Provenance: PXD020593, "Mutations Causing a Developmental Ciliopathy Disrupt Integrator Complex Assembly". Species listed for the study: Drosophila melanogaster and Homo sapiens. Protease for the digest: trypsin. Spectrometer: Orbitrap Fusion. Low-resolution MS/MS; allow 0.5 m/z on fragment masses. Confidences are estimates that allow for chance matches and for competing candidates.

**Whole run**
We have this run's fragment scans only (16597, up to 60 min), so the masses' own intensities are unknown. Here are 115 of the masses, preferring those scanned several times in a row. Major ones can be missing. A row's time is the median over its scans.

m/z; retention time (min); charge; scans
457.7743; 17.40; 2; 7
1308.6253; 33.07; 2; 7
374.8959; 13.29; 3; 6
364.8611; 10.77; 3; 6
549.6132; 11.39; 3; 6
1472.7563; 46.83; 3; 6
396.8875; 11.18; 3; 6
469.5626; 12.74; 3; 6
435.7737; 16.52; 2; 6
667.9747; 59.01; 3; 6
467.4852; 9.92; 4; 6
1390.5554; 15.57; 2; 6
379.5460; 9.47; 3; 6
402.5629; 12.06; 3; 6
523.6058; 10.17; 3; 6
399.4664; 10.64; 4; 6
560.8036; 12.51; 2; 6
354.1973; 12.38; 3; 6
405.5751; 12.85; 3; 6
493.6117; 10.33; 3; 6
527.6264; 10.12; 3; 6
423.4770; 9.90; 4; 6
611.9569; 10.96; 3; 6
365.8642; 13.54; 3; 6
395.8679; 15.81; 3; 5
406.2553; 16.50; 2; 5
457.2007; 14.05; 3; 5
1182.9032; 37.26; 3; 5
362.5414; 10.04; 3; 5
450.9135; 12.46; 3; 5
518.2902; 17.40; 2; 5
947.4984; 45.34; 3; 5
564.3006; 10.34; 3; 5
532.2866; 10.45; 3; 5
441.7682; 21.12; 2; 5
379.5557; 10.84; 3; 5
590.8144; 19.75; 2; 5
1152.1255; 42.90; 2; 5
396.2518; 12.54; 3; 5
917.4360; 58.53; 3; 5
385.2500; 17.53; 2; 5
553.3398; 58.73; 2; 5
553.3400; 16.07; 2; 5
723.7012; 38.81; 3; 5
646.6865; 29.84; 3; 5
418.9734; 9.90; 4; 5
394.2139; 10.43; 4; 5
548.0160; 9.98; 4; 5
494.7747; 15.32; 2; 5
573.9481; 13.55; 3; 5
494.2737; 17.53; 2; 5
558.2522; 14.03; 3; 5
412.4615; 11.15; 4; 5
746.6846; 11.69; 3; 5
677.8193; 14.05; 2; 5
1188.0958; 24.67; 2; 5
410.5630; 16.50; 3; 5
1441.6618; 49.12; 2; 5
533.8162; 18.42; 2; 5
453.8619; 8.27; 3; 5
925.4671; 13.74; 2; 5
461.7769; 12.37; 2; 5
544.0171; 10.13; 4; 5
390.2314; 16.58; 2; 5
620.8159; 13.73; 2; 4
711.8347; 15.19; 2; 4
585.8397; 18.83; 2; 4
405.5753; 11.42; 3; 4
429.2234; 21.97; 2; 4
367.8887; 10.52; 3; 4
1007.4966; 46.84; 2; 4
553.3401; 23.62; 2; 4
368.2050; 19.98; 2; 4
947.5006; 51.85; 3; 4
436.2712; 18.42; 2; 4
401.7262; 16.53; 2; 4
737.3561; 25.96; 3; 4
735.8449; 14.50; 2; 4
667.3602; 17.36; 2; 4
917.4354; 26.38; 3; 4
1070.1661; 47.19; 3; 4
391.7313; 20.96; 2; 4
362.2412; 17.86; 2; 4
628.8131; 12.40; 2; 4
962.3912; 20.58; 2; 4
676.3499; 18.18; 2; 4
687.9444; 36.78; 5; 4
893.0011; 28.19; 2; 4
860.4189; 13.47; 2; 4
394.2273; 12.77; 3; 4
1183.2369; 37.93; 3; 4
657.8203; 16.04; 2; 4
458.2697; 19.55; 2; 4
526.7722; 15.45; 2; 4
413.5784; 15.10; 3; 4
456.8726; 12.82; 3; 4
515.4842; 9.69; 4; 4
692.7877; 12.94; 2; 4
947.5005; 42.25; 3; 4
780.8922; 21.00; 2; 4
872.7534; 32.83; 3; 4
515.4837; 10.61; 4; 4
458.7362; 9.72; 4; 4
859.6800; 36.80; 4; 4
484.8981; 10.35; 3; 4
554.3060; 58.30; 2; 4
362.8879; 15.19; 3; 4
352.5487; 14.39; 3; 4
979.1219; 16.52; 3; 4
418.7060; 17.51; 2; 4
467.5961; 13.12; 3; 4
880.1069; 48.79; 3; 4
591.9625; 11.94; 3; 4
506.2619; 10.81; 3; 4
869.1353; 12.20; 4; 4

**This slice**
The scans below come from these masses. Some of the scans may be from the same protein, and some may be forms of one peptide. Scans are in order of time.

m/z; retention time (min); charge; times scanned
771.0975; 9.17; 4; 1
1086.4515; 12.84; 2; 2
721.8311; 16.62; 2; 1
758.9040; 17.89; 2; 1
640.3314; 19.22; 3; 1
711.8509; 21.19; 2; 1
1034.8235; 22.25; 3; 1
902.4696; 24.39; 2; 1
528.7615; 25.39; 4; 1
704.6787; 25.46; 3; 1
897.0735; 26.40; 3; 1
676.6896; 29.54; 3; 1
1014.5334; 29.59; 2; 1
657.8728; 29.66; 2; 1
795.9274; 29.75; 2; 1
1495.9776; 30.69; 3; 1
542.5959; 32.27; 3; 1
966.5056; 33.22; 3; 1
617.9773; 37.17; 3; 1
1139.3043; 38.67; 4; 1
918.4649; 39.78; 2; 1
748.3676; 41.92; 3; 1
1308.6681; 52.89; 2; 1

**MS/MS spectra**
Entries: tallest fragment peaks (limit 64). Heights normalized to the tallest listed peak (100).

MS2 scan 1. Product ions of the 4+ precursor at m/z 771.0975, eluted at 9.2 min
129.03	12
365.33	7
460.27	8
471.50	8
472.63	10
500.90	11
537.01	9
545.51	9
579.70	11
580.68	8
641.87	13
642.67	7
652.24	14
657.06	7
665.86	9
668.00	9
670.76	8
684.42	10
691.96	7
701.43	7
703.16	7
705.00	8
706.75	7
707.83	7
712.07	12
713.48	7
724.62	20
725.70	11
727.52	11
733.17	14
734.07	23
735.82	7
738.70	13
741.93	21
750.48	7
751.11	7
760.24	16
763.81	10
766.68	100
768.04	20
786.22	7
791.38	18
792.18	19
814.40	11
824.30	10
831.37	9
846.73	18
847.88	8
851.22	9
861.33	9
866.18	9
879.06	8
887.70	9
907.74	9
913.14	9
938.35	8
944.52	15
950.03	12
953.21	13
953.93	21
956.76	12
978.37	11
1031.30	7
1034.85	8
Candidate sequences:
1. QSKDEDKEESPVQPTTHNSSAGSN(+0.98)GHDAK (likely, 80%)
From: EG:100G10.6 protein (Lint-O, O76866), if the peptide is right
Fragment matches: 766.68 [prec-H2O^4+]; 953.93 [y19^2+]; 791.38 [y16^2+]; 944.52 [y10]; 641.87 [y13^2+]; 129.03 [y1-H2O]; 814.40 [b7-NH3 or b23^3+]; 545.51 [b9^2+]; 831.37 [b7]; 365.33 [y7^2+]; 713.48 [b19^3+]; 1031.30 [y11]; 786.22 [y8]; 703.16 [b6]

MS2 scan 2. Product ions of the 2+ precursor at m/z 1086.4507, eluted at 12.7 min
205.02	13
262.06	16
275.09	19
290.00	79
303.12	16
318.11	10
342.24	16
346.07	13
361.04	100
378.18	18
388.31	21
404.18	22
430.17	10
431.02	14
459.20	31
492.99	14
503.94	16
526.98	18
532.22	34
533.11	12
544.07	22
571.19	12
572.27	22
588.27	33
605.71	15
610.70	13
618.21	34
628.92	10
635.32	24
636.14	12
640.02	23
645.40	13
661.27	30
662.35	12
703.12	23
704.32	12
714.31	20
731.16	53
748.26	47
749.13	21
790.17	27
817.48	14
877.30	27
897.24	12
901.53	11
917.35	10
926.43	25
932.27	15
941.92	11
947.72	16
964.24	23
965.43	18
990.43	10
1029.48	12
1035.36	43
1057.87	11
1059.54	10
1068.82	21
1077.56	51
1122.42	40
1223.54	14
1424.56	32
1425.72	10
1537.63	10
Candidate sequences:
1. C(+57.02)EAC(+57.02)NIGGSTSASSEEQTGAR (near certain, 99%)
From: EG:100G10.6 protein (Lint-O, O76866)
Fragment matches: 361.04 [b3]; 290.00 [b2]; 731.16 [b6-NH3]; 1077.56 [prec-H2O^2+]; 748.26 [b6]; 1035.36 [y10]; 1122.42 [y11]; 532.22 [y5]; 1424.56 [y15]; 661.27 [y6]; 877.30 [y8]; 790.17 [y7]; 964.24 [y9]; 404.18 [y4]; 749.13 [b6 isotope]; 965.43 [y9 isotope]; 262.06 [a2]; 303.12 [y3]; 932.27 [b9-NH3]; 1223.54 [y12]; 817.48 [y17-H2O^2+]; 492.99 [a4]; 533.11 [y5 isotope]; 662.35 [y6 isotope]; 941.92 [y19^2+]; 1537.63 [y16]; 1425.72 [y15 isotope]

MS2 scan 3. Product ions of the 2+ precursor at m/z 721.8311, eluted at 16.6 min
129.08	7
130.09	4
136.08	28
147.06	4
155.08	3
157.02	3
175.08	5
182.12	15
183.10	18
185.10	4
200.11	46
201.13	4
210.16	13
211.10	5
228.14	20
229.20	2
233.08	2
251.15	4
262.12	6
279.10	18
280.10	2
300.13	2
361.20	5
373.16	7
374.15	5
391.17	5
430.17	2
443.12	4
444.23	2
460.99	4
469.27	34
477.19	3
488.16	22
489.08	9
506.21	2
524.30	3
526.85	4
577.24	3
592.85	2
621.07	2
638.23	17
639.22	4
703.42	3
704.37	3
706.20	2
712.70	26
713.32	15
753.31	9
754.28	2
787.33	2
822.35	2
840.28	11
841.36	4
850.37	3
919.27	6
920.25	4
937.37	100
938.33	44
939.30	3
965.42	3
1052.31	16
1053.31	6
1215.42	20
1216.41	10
Candidate sequences:
1. QVYDPSDNYVSR (near certain, 99%)
From: EG:100G10.6 protein (Lint-O, O76866)
Fragment matches: 937.37 [y8]; 200.11 [a2]; 938.33 [y8 isotope]; 469.27 [y8^2+]; 136.08 [imm(Y)]; 712.70 [prec-H2O^2+]; 488.16 [b4-H2O]; 228.14 [b2]; 1215.42 [y10]; 638.23 [y5]; 1052.31 [y9]; 210.16 [b2-H2O]; 840.28 [y7]; 1216.41 [y10 isotope]; 753.31 [y6]; 373.16 [b3-H2O]; 1053.31 [y9 isotope]; 262.12 [y2]; 919.27 [b8]; 361.20 [y3]; 391.17 [b3]; 175.08 [y1]; 841.36 [y7 isotope]; 526.85 [y9^2+]; 639.22 [y5 isotope]; 524.30 [y4]; 157.02 [y1-H2O]; 787.33 [b7-H2O]; 754.28 [y6 isotope]; 822.35 [y7-H2O]

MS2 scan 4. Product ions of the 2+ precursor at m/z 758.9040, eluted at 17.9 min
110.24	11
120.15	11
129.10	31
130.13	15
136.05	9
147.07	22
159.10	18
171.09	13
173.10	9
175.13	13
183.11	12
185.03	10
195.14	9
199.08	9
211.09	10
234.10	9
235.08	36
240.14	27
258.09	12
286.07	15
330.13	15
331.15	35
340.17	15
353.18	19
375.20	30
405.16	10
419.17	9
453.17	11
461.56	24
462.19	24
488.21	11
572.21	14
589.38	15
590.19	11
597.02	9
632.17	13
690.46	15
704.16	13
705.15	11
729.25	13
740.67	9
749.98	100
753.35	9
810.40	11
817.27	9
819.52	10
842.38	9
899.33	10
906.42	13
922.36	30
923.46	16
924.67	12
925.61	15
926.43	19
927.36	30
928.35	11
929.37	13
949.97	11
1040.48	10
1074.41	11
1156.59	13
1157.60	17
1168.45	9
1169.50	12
Candidate sequences:
1. HPLELPTPTAEPSK (near certain, 99%)
From: LD16083p (kay-RA, C4JC86)
Fragment matches: 749.98 [prec-H2O^2+]; 235.08 [b2]; 331.15 [y3]; 129.10 [y1-H2O]; 927.36 [y9]; 147.07 [y1]; 690.46 [y13^2+]; 330.13 [b3-H2O]; 572.21 [b5-H2O]; 632.17 [y6]; 729.25 [y7]; 1169.50 [y11]; 928.35 [y9 isotope]; 1040.48 [y10]; 234.10 [y2]

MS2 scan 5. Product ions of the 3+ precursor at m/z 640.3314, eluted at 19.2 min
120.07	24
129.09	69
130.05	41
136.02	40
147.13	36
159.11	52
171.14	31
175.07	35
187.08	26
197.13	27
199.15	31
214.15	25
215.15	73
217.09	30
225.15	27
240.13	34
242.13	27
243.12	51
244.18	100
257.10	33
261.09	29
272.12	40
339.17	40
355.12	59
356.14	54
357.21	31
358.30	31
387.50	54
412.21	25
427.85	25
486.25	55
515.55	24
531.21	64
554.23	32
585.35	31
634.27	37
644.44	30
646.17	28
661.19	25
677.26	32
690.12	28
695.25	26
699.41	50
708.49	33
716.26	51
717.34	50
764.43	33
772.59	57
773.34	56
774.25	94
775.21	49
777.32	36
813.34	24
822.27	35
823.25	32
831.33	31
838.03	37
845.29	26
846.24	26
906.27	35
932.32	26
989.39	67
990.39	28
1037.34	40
Candidate sequences:
1. IKDNSVSSVGSEMVIEPK (near certain, 99%)
From: Longitudinals lacking protein, isoforms A/B/D/L (lola, Q7KQZ4)
Fragment matches: 244.18 [y2]; 774.25 [b15^2+]; 129.09 [y1-H2O]; 989.39 [y9]; 486.25 [y4]; 716.26 [y6]; 634.27 [prec-H2O^3+]; 147.13 [y1]; 831.33 [b8]; 585.35 [y5]; 990.39 [y9 isotope]; 225.15 [b2-NH3]; 242.13 [b2]; 932.32 [y8]; 187.08 [y3^2+]; 845.29 [y7]; 214.15 [a2]; 813.34 [b8-H2O]

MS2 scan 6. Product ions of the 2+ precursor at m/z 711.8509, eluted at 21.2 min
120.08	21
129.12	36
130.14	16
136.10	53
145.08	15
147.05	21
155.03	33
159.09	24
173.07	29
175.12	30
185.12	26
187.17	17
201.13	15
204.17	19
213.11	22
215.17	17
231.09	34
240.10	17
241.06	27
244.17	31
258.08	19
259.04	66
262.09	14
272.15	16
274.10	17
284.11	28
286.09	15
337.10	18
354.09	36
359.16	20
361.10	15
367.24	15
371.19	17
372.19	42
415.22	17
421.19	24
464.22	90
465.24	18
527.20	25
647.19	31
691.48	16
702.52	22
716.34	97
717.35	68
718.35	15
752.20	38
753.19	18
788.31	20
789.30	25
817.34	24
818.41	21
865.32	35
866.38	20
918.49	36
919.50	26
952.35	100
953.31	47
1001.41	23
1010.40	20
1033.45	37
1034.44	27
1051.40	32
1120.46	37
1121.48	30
Candidate sequences:
1. EELVSIC(+57.02)QPYGK (near certain, 99%)
From: HL05936p (Neos, Q7KLX0)
Fragment matches: 952.35 [y8]; 464.22 [y4]; 259.04 [b2]; 136.10 [imm(Y)]; 953.31 [y8 isotope]; 372.19 [b3]; 752.20 [y6]; 354.09 [b3-H2O]; 865.32 [y7]; 231.09 [a2]; 1051.40 [y9]; 647.19 [y11^2+]; 241.06 [b2-H2O]; 147.05 [y1]; 866.38 [y7 isotope]; 204.17 [y2]; 465.24 [y4 isotope]; 753.19 [y6 isotope]; 367.24 [y3]

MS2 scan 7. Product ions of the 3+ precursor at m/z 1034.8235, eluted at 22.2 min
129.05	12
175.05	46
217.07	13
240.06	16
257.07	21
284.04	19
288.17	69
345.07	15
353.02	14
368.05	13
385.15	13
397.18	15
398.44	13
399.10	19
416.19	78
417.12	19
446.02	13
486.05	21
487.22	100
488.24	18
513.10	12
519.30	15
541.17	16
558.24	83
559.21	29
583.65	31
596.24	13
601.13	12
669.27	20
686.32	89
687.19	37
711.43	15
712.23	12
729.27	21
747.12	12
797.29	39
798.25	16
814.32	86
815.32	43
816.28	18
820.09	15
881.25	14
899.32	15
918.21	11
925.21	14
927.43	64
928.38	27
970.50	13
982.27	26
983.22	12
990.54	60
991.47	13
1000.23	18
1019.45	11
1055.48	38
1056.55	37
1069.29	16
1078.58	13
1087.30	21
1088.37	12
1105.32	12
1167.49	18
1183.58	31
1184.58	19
Candidate sequences:
1. EATDSQDSTTSPVSEQQQQQLQQAAQLR (very likely, 90%)
From: EG:100G10.6 protein (Lint-O, O76866)
Fragment matches: 487.22 [y4]; 686.32 [y6]; 814.32 [y7]; 558.24 [y5]; 416.19 [y3]; 288.17 [y2]; 927.43 [y8]; 990.54 [y17^2+]; 175.05 [y1]; 815.32 [y7 isotope]; 1055.48 [y9]; 687.19 [y6 isotope]; 1183.58 [y10]; 559.21 [y5 isotope]; 928.38 [y8 isotope]; 486.05 [b5-H2O]; 729.27 [b7-H2O]; 669.27 [y6-NH3]; 1184.58 [y10 isotope]; 399.10 [b4-H2O or y3-NH3]; 284.04 [b3-H2O]; 488.24 [y4 isotope]; 1105.32 [b11-H2O]; 747.12 [b7]

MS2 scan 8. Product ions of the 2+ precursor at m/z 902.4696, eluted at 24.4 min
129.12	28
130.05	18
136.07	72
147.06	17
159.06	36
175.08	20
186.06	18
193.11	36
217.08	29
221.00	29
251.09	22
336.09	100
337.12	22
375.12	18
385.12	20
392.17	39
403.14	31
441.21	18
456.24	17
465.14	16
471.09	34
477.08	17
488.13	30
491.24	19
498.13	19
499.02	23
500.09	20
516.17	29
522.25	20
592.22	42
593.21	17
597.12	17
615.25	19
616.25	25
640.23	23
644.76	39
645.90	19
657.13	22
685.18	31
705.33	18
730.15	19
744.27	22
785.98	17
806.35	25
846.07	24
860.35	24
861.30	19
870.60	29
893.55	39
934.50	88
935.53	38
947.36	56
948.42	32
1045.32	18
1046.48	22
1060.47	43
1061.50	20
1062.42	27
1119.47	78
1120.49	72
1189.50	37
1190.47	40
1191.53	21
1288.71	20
Candidate sequences:
1. SEEGLVEISEDKLSLR (near certain, 99%)
From: La protein homolog (La, P40796)
Fragment matches: 947.36 [y8]; 1060.47 [y9]; 893.55 [prec-H2O^2+]; 644.76 [y11^2+]; 1189.50 [y10]; 948.42 [y8 isotope]; 403.14 [b4]; 488.13 [y4]; 516.17 [b5]; 217.08 [b2]; 616.25 [y5]; 860.35 [y7]; 744.27 [b7]; 385.12 [b4-H2O]; 1061.50 [y9 isotope]; 175.08 [y1]; 1288.71 [y11]; 615.25 [b6]; 498.13 [b5-H2O]; 375.12 [y3]; 597.12 [b6-H2O]

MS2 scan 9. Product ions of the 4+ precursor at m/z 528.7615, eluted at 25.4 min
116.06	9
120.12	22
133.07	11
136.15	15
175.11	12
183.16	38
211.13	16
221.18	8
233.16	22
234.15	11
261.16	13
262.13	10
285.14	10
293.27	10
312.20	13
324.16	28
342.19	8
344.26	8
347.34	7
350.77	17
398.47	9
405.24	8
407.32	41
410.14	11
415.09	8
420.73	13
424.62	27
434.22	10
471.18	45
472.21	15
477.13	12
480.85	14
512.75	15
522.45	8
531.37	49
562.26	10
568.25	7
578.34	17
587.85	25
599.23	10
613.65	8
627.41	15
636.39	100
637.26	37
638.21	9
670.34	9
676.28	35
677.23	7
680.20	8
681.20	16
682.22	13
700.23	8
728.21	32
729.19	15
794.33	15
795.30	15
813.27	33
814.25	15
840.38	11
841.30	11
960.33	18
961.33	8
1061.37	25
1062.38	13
Candidate sequences:
1. WHFPC(+57.02)LPITFHNQSTAR (near certain, 99%)
From: EG:100G10.6 protein (Lint-O, O76866)
Fragment matches: 636.39 [y11^2+]; 531.37 [y9^2+]; 471.18 [b3]; 407.32 [y7^2+]; 676.28 [y6]; 813.27 [y7]; 728.21 [b5]; 324.16 [b2]; 424.62 [y11^3+]; 587.85 [y10^2+]; 1061.37 [y9]; 120.12 [imm(F)]; 960.33 [y8]; 729.19 [b5 isotope]; 472.21 [b3 isotope]; 814.25 [y7 isotope]; 480.85 [y8^2+]; 1062.38 [y9 isotope]; 175.11 [y1]; 841.30 [b6]; 562.26 [y5]; 434.22 [y4]; 522.45 [y9-H2O^2+]; 700.23 [a5]; 961.33 [y8 isotope]; 568.25 [b4]; 677.23 [y6 isotope]; 347.34 [y3]

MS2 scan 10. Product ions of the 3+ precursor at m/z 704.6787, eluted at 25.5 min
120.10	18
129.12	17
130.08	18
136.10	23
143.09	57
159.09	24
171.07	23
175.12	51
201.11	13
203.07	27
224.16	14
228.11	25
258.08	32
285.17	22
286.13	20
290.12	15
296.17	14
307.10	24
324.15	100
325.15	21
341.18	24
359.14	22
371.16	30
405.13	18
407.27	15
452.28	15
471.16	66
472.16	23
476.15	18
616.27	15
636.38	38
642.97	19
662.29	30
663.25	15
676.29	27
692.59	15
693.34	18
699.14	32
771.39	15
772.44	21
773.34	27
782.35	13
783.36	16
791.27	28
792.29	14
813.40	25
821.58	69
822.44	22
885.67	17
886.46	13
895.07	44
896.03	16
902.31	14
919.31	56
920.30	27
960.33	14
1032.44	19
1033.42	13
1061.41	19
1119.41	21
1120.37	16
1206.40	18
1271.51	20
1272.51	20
The same neutral mass as scan 9, in a different charge state and at about the same time. Shared peaks include scan 9's b2, b3, y1, y6, y7, y7^2+, y9 and y11^2+.
Candidate sequences:
1. WHFPC(+57.02)LPITFHNQSTAR (near certain, 99%)
From: EG:100G10.6 protein (Lint-O, O76866)
Fragment matches: 324.15 [b2]; 821.58 [y14^2+]; 471.16 [b3]; 175.12 [y1]; 895.07 [y15^2+]; 636.38 [y11^2+]; 773.34 [y13^2+]; 676.29 [y6]; 228.11 [y2-H2O]; 813.40 [y7]; 159.09 [imm(W)]; 472.16 [b3 isotope]; 1272.51 [y11 isotope]; 1271.51 [y11]; 642.97 [y16^3+]; 1061.41 [y9]; 120.10 [imm(F)]; 693.34 [y12^2+]; 407.27 [y7^2+]; 960.33 [y8 or b16-H2O^2+]; 296.17 [a2]

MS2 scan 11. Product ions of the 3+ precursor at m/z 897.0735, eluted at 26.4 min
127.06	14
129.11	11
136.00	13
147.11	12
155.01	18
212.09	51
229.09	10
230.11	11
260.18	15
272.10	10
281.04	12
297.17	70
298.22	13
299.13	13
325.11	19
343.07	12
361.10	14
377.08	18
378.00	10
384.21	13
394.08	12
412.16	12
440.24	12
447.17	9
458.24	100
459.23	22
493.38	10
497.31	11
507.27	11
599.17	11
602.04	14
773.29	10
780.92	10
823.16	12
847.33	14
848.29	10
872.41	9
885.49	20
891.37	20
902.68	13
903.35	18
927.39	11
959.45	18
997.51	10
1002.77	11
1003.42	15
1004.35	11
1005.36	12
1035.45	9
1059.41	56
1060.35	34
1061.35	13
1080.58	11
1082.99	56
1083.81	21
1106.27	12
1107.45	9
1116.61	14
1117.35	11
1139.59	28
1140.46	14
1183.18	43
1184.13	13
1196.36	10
Candidate sequences:
1. GPGLSIC(+57.02)SLC(+57.02)VDAYHPDC(+57.02)NDPTLK (near certain, 99%)
From: EG:100G10.6 protein (Lint-O, O76866)
Fragment matches: 458.24 [y4]; 297.17 [a4]; 1059.41 [y9]; 1082.99 [y18^2+]; 212.09 [b3]; 1183.18 [y20^2+]; 1060.35 [y9 isotope]; 1139.59 [y19^2+]; 459.23 [y4 isotope]; 885.49 [b9]; 325.11 [b4]; 155.01 [b2]; 959.45 [y16^2+]; 903.35 [y15^2+]; 260.18 [y2]; 1003.42 [y17^2+]; 127.06 [a2]; 1116.61 [b20^2+]; 361.10 [y3]; 847.33 [y7]; 136.00 [imm(Y)]; 384.21 [a5]; 823.16 [y14^2+]; 412.16 [b5]; 440.24 [y4-H2O]; 147.11 [y1]; 507.27 [b6-H2O]; 1196.36 [y10]; 773.29 [y13^2+]

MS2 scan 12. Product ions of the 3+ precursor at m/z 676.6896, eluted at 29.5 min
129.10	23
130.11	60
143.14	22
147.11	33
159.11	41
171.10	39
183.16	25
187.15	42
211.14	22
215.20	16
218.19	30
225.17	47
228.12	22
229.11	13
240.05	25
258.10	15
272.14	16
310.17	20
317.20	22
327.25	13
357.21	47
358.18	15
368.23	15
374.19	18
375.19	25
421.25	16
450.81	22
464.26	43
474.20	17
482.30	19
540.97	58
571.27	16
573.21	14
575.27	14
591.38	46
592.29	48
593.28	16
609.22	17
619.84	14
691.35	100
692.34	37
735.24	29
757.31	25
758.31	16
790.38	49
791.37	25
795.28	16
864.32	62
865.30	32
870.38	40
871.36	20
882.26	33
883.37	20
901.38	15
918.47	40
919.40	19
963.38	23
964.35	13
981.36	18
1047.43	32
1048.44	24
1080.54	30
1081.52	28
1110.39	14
Candidate sequences:
1. SHPVSTWSVEQVVQFVAK (near certain, 99%)
From: EG:100G10.6 protein (Lint-O, O76866)
Fragment matches: 691.35 [y6]; 864.32 [b8-H2O]; 790.38 [y7]; 592.29 [y5]; 225.17 [b2]; 464.26 [y4]; 159.11 [imm(W)]; 918.47 [y8]; 692.34 [y6 isotope]; 882.26 [b8]; 147.11 [y1]; 865.30 [b8-H2O isotope]; 1047.43 [y9]; 218.19 [y2]; 791.37 [y7 isotope]; 1048.44 [y9 isotope]; 963.38 [b9-H2O]; 129.10 [y1-H2O]; 317.20 [y3]; 211.14 [b4^2+]; 883.37 [b8 isotope]; 482.30 [b9-H2O^2+]; 919.40 [y8 isotope]; 981.36 [b9]; 609.22 [b6]; 593.28 [y5 isotope]; 421.25 [b4]; 795.28 [b7]; 901.38 [y8-NH3]; 575.27 [y5-NH3]; 1110.39 [b10]; 619.84 [b11^2+]; 964.35 [b9-H2O isotope]

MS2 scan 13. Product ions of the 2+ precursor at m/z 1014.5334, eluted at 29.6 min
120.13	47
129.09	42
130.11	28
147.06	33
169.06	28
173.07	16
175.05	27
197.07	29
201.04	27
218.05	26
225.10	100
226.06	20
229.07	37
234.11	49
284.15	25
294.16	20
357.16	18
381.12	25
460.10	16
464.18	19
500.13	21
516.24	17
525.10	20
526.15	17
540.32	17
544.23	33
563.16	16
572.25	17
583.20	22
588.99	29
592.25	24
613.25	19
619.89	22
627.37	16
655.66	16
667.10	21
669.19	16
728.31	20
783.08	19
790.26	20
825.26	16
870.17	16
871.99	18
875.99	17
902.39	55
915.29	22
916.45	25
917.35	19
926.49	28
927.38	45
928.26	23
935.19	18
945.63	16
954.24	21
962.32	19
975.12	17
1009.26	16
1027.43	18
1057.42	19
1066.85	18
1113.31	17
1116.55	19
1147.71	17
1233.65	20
The same neutral mass as scan 12, at another charge and at about the same time. Recurring here: that scan's b2, y1, y2, y4, y5 and y7.
Candidate sequences:
1. SHPVSTWSVEQVVQFVAK (very likely, 90%)
From: EG:100G10.6 protein (Lint-O, O76866)
Fragment matches: 225.10 [b2]; 902.39 [y16^2+]; 120.13 [imm(F)]; 129.09 [y1-H2O]; 147.06 [y1]; 197.07 [a2]; 201.04 [y2-NH3]; 218.05 [y2]; 592.25 [y5]; 1233.65 [y11]; 294.16 [a3]; 790.26 [y7]; 464.18 [y4]

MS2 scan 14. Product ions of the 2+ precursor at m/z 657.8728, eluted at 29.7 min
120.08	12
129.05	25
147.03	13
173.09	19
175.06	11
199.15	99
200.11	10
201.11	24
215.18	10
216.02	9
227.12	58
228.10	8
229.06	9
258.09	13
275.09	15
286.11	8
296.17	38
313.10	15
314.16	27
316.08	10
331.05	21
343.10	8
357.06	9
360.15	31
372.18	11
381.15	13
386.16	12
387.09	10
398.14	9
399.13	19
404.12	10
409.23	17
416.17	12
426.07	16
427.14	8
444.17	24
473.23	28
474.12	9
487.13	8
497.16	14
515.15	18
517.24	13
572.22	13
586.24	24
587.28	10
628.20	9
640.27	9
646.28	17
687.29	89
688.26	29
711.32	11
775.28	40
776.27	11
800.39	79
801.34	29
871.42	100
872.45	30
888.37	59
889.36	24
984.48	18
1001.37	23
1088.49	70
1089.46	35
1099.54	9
Candidate sequences:
1. GASDLAITLLGGAR (near certain, 99%)
From: Enhancer of mRNA-decapping protein 3 (Edc3, Q9VVI2)
Fragment matches: 871.42 [y9]; 687.29 [y7]; 800.39 [y8]; 360.15 [y4]; 872.45 [y9 isotope]; 688.26 [y7 isotope]; 801.34 [y8 isotope]; 473.23 [y5]; 129.05 [b2]; 444.17 [b5]; 586.24 [y6]; 331.05 [b4]; 984.48 [y10]; 515.15 [b6]; 426.07 [b5-H2O]; 313.10 [b4-H2O]; 497.16 [b6-H2O]; 416.17 [a5]; 711.32 [b8-H2O]; 175.06 [y1]; 587.28 [y6 isotope]; 474.12 [y5 isotope]; 229.06 [y2-NH3]; 216.02 [b3]; 628.20 [b7]; 1099.54 [y11]; 286.11 [y3-NH3]; 487.13 [a6]; 343.10 [y4-NH3]

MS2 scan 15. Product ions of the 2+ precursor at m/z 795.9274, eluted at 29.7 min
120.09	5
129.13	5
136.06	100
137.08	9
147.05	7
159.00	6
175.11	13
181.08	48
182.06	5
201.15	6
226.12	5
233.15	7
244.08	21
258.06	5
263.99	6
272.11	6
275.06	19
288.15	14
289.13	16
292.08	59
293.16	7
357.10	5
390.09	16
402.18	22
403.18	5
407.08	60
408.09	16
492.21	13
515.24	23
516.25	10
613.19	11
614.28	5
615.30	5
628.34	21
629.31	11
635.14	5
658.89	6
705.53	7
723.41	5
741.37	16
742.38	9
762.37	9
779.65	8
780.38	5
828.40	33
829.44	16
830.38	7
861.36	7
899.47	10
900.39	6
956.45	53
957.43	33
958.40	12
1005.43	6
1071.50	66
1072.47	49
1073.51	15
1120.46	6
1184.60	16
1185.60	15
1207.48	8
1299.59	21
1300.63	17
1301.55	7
Candidate sequences:
1. YQDIDGASLLLLNR (near certain, 99%)
From: EG:100G10.6 protein (Lint-O, O76866)
Fragment matches: 1071.50 [y10]; 407.08 [b3]; 292.08 [b2]; 956.45 [y9]; 1072.47 [y10 isotope]; 957.43 [y9 isotope]; 828.40 [y7]; 515.24 [y4]; 402.18 [y3]; 1299.59 [y12]; 628.34 [y5]; 275.06 [b2-NH3]; 1300.63 [y12 isotope]; 829.44 [y7 isotope]; 741.37 [y6]; 408.09 [b3 isotope]; 390.09 [b3-NH3]; 1184.60 [y11]; 289.13 [y2]; 1185.60 [y11 isotope]; 175.11 [y1]; 492.21 [a4]; 629.31 [y5 isotope]; 516.25 [y4 isotope]; 899.47 [y8]; 742.38 [y6 isotope]; 272.11 [y2-NH3]; 900.39 [y8 isotope]; 263.99 [a2]; 403.18 [y3 isotope]; 635.14 [b5]; 723.41 [y6-H2O]

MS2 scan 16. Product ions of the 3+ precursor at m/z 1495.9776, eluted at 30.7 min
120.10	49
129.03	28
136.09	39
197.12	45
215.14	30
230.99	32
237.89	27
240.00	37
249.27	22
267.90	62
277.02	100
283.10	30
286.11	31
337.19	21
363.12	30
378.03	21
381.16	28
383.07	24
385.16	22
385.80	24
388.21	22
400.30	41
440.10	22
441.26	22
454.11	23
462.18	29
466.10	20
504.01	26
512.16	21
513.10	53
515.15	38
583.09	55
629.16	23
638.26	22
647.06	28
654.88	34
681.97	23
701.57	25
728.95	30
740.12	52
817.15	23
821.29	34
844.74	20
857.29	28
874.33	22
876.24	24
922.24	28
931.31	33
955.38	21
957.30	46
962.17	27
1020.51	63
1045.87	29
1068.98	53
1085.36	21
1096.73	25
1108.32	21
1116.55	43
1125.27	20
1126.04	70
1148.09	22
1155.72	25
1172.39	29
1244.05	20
Candidate sequences:
1. ITAVSEPNRC(+57.02)EYYFEFETPAAC(+57.02)DSEAFQSESENLHDEL isolated at M+1 (toss-up, 55%)
From: Glucosidase 2 subunit beta (GCS2beta, Q9VJD1), if the peptide is right
Fragment matches: 513.10 [y4]; 740.12 [y6]; 120.10 [imm(F)]; 197.12 [b2-H2O]; 136.09 [imm(Y)]; 286.11 [b3]; 215.14 [b2]; 1172.39 [y10]; 629.16 [b11^2+]; 454.11 [b5-H2O]; 385.16 [b4]; 1085.36 [y9]; 1125.27 [y20^2+]

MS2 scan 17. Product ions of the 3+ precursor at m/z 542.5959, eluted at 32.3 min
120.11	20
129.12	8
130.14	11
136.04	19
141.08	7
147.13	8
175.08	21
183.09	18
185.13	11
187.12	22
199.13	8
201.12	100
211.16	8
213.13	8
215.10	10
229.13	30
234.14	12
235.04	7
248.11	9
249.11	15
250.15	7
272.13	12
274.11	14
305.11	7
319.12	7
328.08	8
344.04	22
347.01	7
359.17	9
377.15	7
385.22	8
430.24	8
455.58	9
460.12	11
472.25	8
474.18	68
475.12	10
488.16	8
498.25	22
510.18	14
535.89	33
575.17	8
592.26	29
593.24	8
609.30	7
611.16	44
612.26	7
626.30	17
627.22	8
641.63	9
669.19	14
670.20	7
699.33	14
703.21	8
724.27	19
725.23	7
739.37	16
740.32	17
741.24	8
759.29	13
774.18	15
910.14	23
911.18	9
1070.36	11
Candidate sequences:
1. DLDVLC(+57.02)WLHPSDR (near certain, 99%)
From: Signal transducer and transcription activator (Stat92E, Q24151)
Fragment matches: 201.12 [a2]; 474.18 [y4]; 611.16 [y5]; 535.89 [y8^2+]; 229.13 [b2]; 592.26 [y9^2+]; 344.04 [b3]; 175.08 [y1]; 724.27 [y6]; 699.33 [y11^2+]; 669.19 [b11^2+]; 1070.36 [y8]; 475.12 [y4 isotope]; 455.58 [y7^2+]; 641.63 [y10^2+]; 377.15 [y3]; 612.26 [y5 isotope]; 725.23 [y6 isotope]

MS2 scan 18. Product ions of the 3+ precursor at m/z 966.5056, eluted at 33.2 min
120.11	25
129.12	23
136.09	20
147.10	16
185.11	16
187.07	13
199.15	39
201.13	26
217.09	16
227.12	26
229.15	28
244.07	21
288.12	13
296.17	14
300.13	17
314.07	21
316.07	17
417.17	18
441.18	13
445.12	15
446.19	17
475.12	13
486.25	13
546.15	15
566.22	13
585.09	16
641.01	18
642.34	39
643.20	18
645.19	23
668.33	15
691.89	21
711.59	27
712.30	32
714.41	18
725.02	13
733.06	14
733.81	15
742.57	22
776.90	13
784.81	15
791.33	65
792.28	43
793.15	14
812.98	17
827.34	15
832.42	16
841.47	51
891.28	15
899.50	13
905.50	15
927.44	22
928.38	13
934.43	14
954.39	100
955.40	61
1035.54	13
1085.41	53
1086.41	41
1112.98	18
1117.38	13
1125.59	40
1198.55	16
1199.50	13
Candidate sequences:
1. ILSIMNKPAVTDVTSELMYPTFEAVK (very likely, 90%)
From: HL05936p (Neos, Q7KLX0)
Fragment matches: 954.39 [y8]; 791.33 [y7]; 955.40 [y8 isotope]; 1085.41 [y9]; 841.47 [b16-H2O^2+]; 792.28 [y7 isotope]; 1086.41 [y9 isotope]; 199.15 [a2]; 642.34 [b12^2+]; 227.12 [b2]; 120.11 [imm(F)]; 742.57 [b14^2+]; 691.89 [b13^2+]; 314.07 [b3]; 136.09 [imm(Y)]; 300.13 [y3-NH3]; 446.19 [y4]; 1198.55 [y10]; 147.10 [y1]; 296.17 [b3-H2O]; 776.90 [b15-H2O^2+]; 1199.50 [y10 isotope]

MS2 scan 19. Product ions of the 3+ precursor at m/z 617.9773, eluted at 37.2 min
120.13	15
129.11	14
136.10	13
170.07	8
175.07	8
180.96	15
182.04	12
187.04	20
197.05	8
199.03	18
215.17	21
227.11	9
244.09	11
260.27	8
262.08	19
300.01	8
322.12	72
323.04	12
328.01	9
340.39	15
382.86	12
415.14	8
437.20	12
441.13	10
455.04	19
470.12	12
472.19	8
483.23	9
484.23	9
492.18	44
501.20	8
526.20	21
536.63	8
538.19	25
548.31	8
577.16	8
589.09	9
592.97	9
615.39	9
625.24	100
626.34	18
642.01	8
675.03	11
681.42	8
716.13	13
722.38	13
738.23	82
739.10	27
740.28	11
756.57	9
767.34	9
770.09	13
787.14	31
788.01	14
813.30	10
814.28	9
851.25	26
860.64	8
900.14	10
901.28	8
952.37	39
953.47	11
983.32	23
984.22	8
Candidate sequences:
1. NM(+15.99)PLEDAITLISTDFR (near certain, 99%)
From: HL05936p (Neos, Q7KLX0)
Fragment matches: 625.24 [y5]; 738.23 [y6]; 322.12 [y2]; 492.18 [b9-H2O^2+]; 952.37 [y8]; 787.14 [b7]; 739.10 [y6 isotope]; 851.25 [y7]; 538.19 [y4]; 262.08 [b2]; 455.04 [b4-NH3]; 120.13 [imm(F)]; 788.01 [b7 isotope]; 716.13 [b6]; 770.09 [b7-NH3]; 437.20 [y3]; 953.47 [y8 isotope]; 900.14 [b8]; 472.19 [b4]; 501.20 [b9^2+]; 175.07 [y1]

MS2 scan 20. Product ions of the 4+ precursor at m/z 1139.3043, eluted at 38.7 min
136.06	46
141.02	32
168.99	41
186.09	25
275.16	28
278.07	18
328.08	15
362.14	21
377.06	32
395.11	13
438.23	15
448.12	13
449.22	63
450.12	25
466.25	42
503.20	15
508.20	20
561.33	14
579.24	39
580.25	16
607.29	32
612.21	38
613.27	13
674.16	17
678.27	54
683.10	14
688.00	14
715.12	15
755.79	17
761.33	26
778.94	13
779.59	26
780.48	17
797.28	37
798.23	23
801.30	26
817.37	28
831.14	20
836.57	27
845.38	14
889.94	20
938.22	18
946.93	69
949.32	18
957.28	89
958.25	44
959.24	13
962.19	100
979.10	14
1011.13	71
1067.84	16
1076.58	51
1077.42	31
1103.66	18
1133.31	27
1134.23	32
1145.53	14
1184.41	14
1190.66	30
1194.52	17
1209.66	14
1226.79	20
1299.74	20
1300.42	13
Candidate sequences: unidentified

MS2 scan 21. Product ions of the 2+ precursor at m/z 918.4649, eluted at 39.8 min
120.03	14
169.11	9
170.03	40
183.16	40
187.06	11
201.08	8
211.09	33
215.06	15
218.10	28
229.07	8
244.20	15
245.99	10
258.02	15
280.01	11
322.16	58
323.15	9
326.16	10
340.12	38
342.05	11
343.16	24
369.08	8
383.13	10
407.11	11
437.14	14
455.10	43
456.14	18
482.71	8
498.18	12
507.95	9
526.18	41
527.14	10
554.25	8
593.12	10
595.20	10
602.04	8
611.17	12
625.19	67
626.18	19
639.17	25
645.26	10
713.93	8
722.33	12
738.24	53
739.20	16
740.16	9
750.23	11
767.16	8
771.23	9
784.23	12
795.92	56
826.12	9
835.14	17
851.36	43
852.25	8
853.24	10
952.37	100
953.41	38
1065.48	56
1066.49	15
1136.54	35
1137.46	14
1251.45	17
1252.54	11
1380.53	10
Relative to scan 19, the neutral mass is about 15.99 Da lighter. Recurring here: scan 19's y2, y3, y5, y6, y7 and y8. Shifted by that mass: scan 19's b2 to 245.99, b4 to 456.14, b7 to 771.23.
Candidate sequences:
1. NMPLEDAITLISTDFR (near certain, 99%)
From: HL05936p (Neos, Q7KLX0)
Fragment matches: 952.37 [y8]; 625.19 [y5]; 322.16 [y2]; 795.92 [y14^2+]; 1065.48 [y9]; 738.24 [y6]; 851.36 [y7]; 953.41 [y8 isotope]; 1136.54 [y10]; 218.10 [a2]; 343.16 [b3]; 626.18 [y5 isotope]; 456.14 [b4]; 1251.45 [y11]; 739.20 [y6 isotope]; 1066.49 [y9 isotope]; 120.03 [imm(F)]; 437.14 [y3]; 1137.46 [y10 isotope]; 1252.54 [y11 isotope]; 245.99 [b2]; 1380.53 [y12]; 326.16 [b3-NH3]; 771.23 [b7]; 229.07 [b2-NH3]; 852.25 [y7 isotope]

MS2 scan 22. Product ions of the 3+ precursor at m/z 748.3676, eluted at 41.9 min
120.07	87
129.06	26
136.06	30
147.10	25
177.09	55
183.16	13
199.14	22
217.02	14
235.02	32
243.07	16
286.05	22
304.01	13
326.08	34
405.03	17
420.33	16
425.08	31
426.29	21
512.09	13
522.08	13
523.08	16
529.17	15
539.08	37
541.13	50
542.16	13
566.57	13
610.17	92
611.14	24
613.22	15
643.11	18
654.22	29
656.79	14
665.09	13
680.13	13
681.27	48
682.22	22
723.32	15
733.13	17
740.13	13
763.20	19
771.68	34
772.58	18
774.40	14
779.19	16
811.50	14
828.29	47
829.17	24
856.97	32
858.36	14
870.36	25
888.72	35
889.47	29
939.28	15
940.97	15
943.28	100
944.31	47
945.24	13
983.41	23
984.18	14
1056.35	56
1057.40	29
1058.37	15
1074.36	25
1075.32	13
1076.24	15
Candidate sequences:
1. GFPLDSQISELLDFAANYDK (near certain, 99%)
From: La protein homolog (La, P40796)
Fragment matches: 943.28 [y8]; 610.17 [y5]; 120.07 [imm(F)]; 1056.35 [y9]; 177.09 [a2]; 681.27 [y6]; 944.31 [y8 isotope]; 828.29 [y7]; 539.08 [y4]; 425.08 [y3]; 136.06 [imm(Y)]; 1057.40 [y9 isotope]; 147.10 [y1]; 1074.36 [b10]; 829.17 [y7 isotope]; 611.14 [y5 isotope]; 682.22 [y6 isotope]; 858.36 [b8]; 1075.32 [b10 isotope]; 522.08 [y4-NH3]

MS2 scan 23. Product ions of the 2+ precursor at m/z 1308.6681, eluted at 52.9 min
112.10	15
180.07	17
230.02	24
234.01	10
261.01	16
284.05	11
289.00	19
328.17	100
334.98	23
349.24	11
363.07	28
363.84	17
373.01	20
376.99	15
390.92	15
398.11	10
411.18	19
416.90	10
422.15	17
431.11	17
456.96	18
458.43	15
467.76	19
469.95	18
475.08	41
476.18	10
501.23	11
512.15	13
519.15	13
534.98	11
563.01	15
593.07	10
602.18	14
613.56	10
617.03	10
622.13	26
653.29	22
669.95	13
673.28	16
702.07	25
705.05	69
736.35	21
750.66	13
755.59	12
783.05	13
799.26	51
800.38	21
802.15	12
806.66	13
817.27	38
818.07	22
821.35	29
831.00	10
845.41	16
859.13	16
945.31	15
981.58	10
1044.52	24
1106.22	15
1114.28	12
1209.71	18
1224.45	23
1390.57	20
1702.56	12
Candidate sequences: unassigned

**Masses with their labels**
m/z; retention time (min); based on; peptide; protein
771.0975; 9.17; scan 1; QSKDEDKEESPVQPTTHNSSAGSN(+0.98)GHDAK (uncertain); Lint-O, if the peptide is right
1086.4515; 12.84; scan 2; C(+57.02)EAC(+57.02)NIGGSTSASSEEQTGAR; Lint-O
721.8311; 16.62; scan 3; QVYDPSDNYVSR; Lint-O
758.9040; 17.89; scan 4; HPLELPTPTAEPSK; kay-RA
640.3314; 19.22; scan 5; IKDNSVSSVGSEMVIEPK; lola
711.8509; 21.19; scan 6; EELVSIC(+57.02)QPYGK; Neos
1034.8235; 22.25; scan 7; EATDSQDSTTSPVSEQQQQQLQQAAQLR; Lint-O
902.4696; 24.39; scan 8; SEEGLVEISEDKLSLR; La
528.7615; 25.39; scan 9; WHFPC(+57.02)LPITFHNQSTAR; Lint-O
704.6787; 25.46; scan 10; WHFPC(+57.02)LPITFHNQSTAR; Lint-O
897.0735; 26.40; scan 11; GPGLSIC(+57.02)SLC(+57.02)VDAYHPDC(+57.02)NDPTLK; Lint-O
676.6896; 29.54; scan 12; SHPVSTWSVEQVVQFVAK; Lint-O
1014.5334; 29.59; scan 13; SHPVSTWSVEQVVQFVAK; Lint-O
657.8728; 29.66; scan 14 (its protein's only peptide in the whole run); GASDLAITLLGGAR; Edc3 (rests on one peptide)
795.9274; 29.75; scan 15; YQDIDGASLLLLNR; Lint-O
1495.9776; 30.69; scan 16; ITAVSEPNRC(+57.02)EYYFEFETPAAC(+57.02)DSEAFQSESENLHDEL isolated at M+1 (uncertain); GCS2beta, if the peptide is right
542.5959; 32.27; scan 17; DLDVLC(+57.02)WLHPSDR; Stat92E
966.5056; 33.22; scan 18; ILSIMNKPAVTDVTSELMYPTFEAVK; Neos
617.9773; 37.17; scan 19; NM(+15.99)PLEDAITLISTDFR; Neos
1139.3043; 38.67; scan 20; unassigned; -
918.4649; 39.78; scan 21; NMPLEDAITLISTDFR; Neos
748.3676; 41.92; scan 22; GFPLDSQISELLDFAANYDK; La
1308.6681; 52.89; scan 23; unassigned; -

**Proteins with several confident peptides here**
- Scans 2, 3, 7, 9, 10, 11, 12, 13 and 15: 7 peptides of EG:100G10.6 protein (Lint-O, O76866). These scans cover residues 68-79, 103-130, 163-179, 197-220, 236-256, 368-385 and 396-409 of its 446 residues. Scan 1 may belong here too.
- Scans 6, 18, 19 and 21: 3 peptides of HL05936p (Neos, Q7KLX0). These scans cover residues 45-56, 223-238 and 324-349 of its 383 residues.
- Scans 8 and 22: 2 peptides of La protein homolog (La, P40796). These scans cover residues 113-128 and 155-174 of its 390 residues.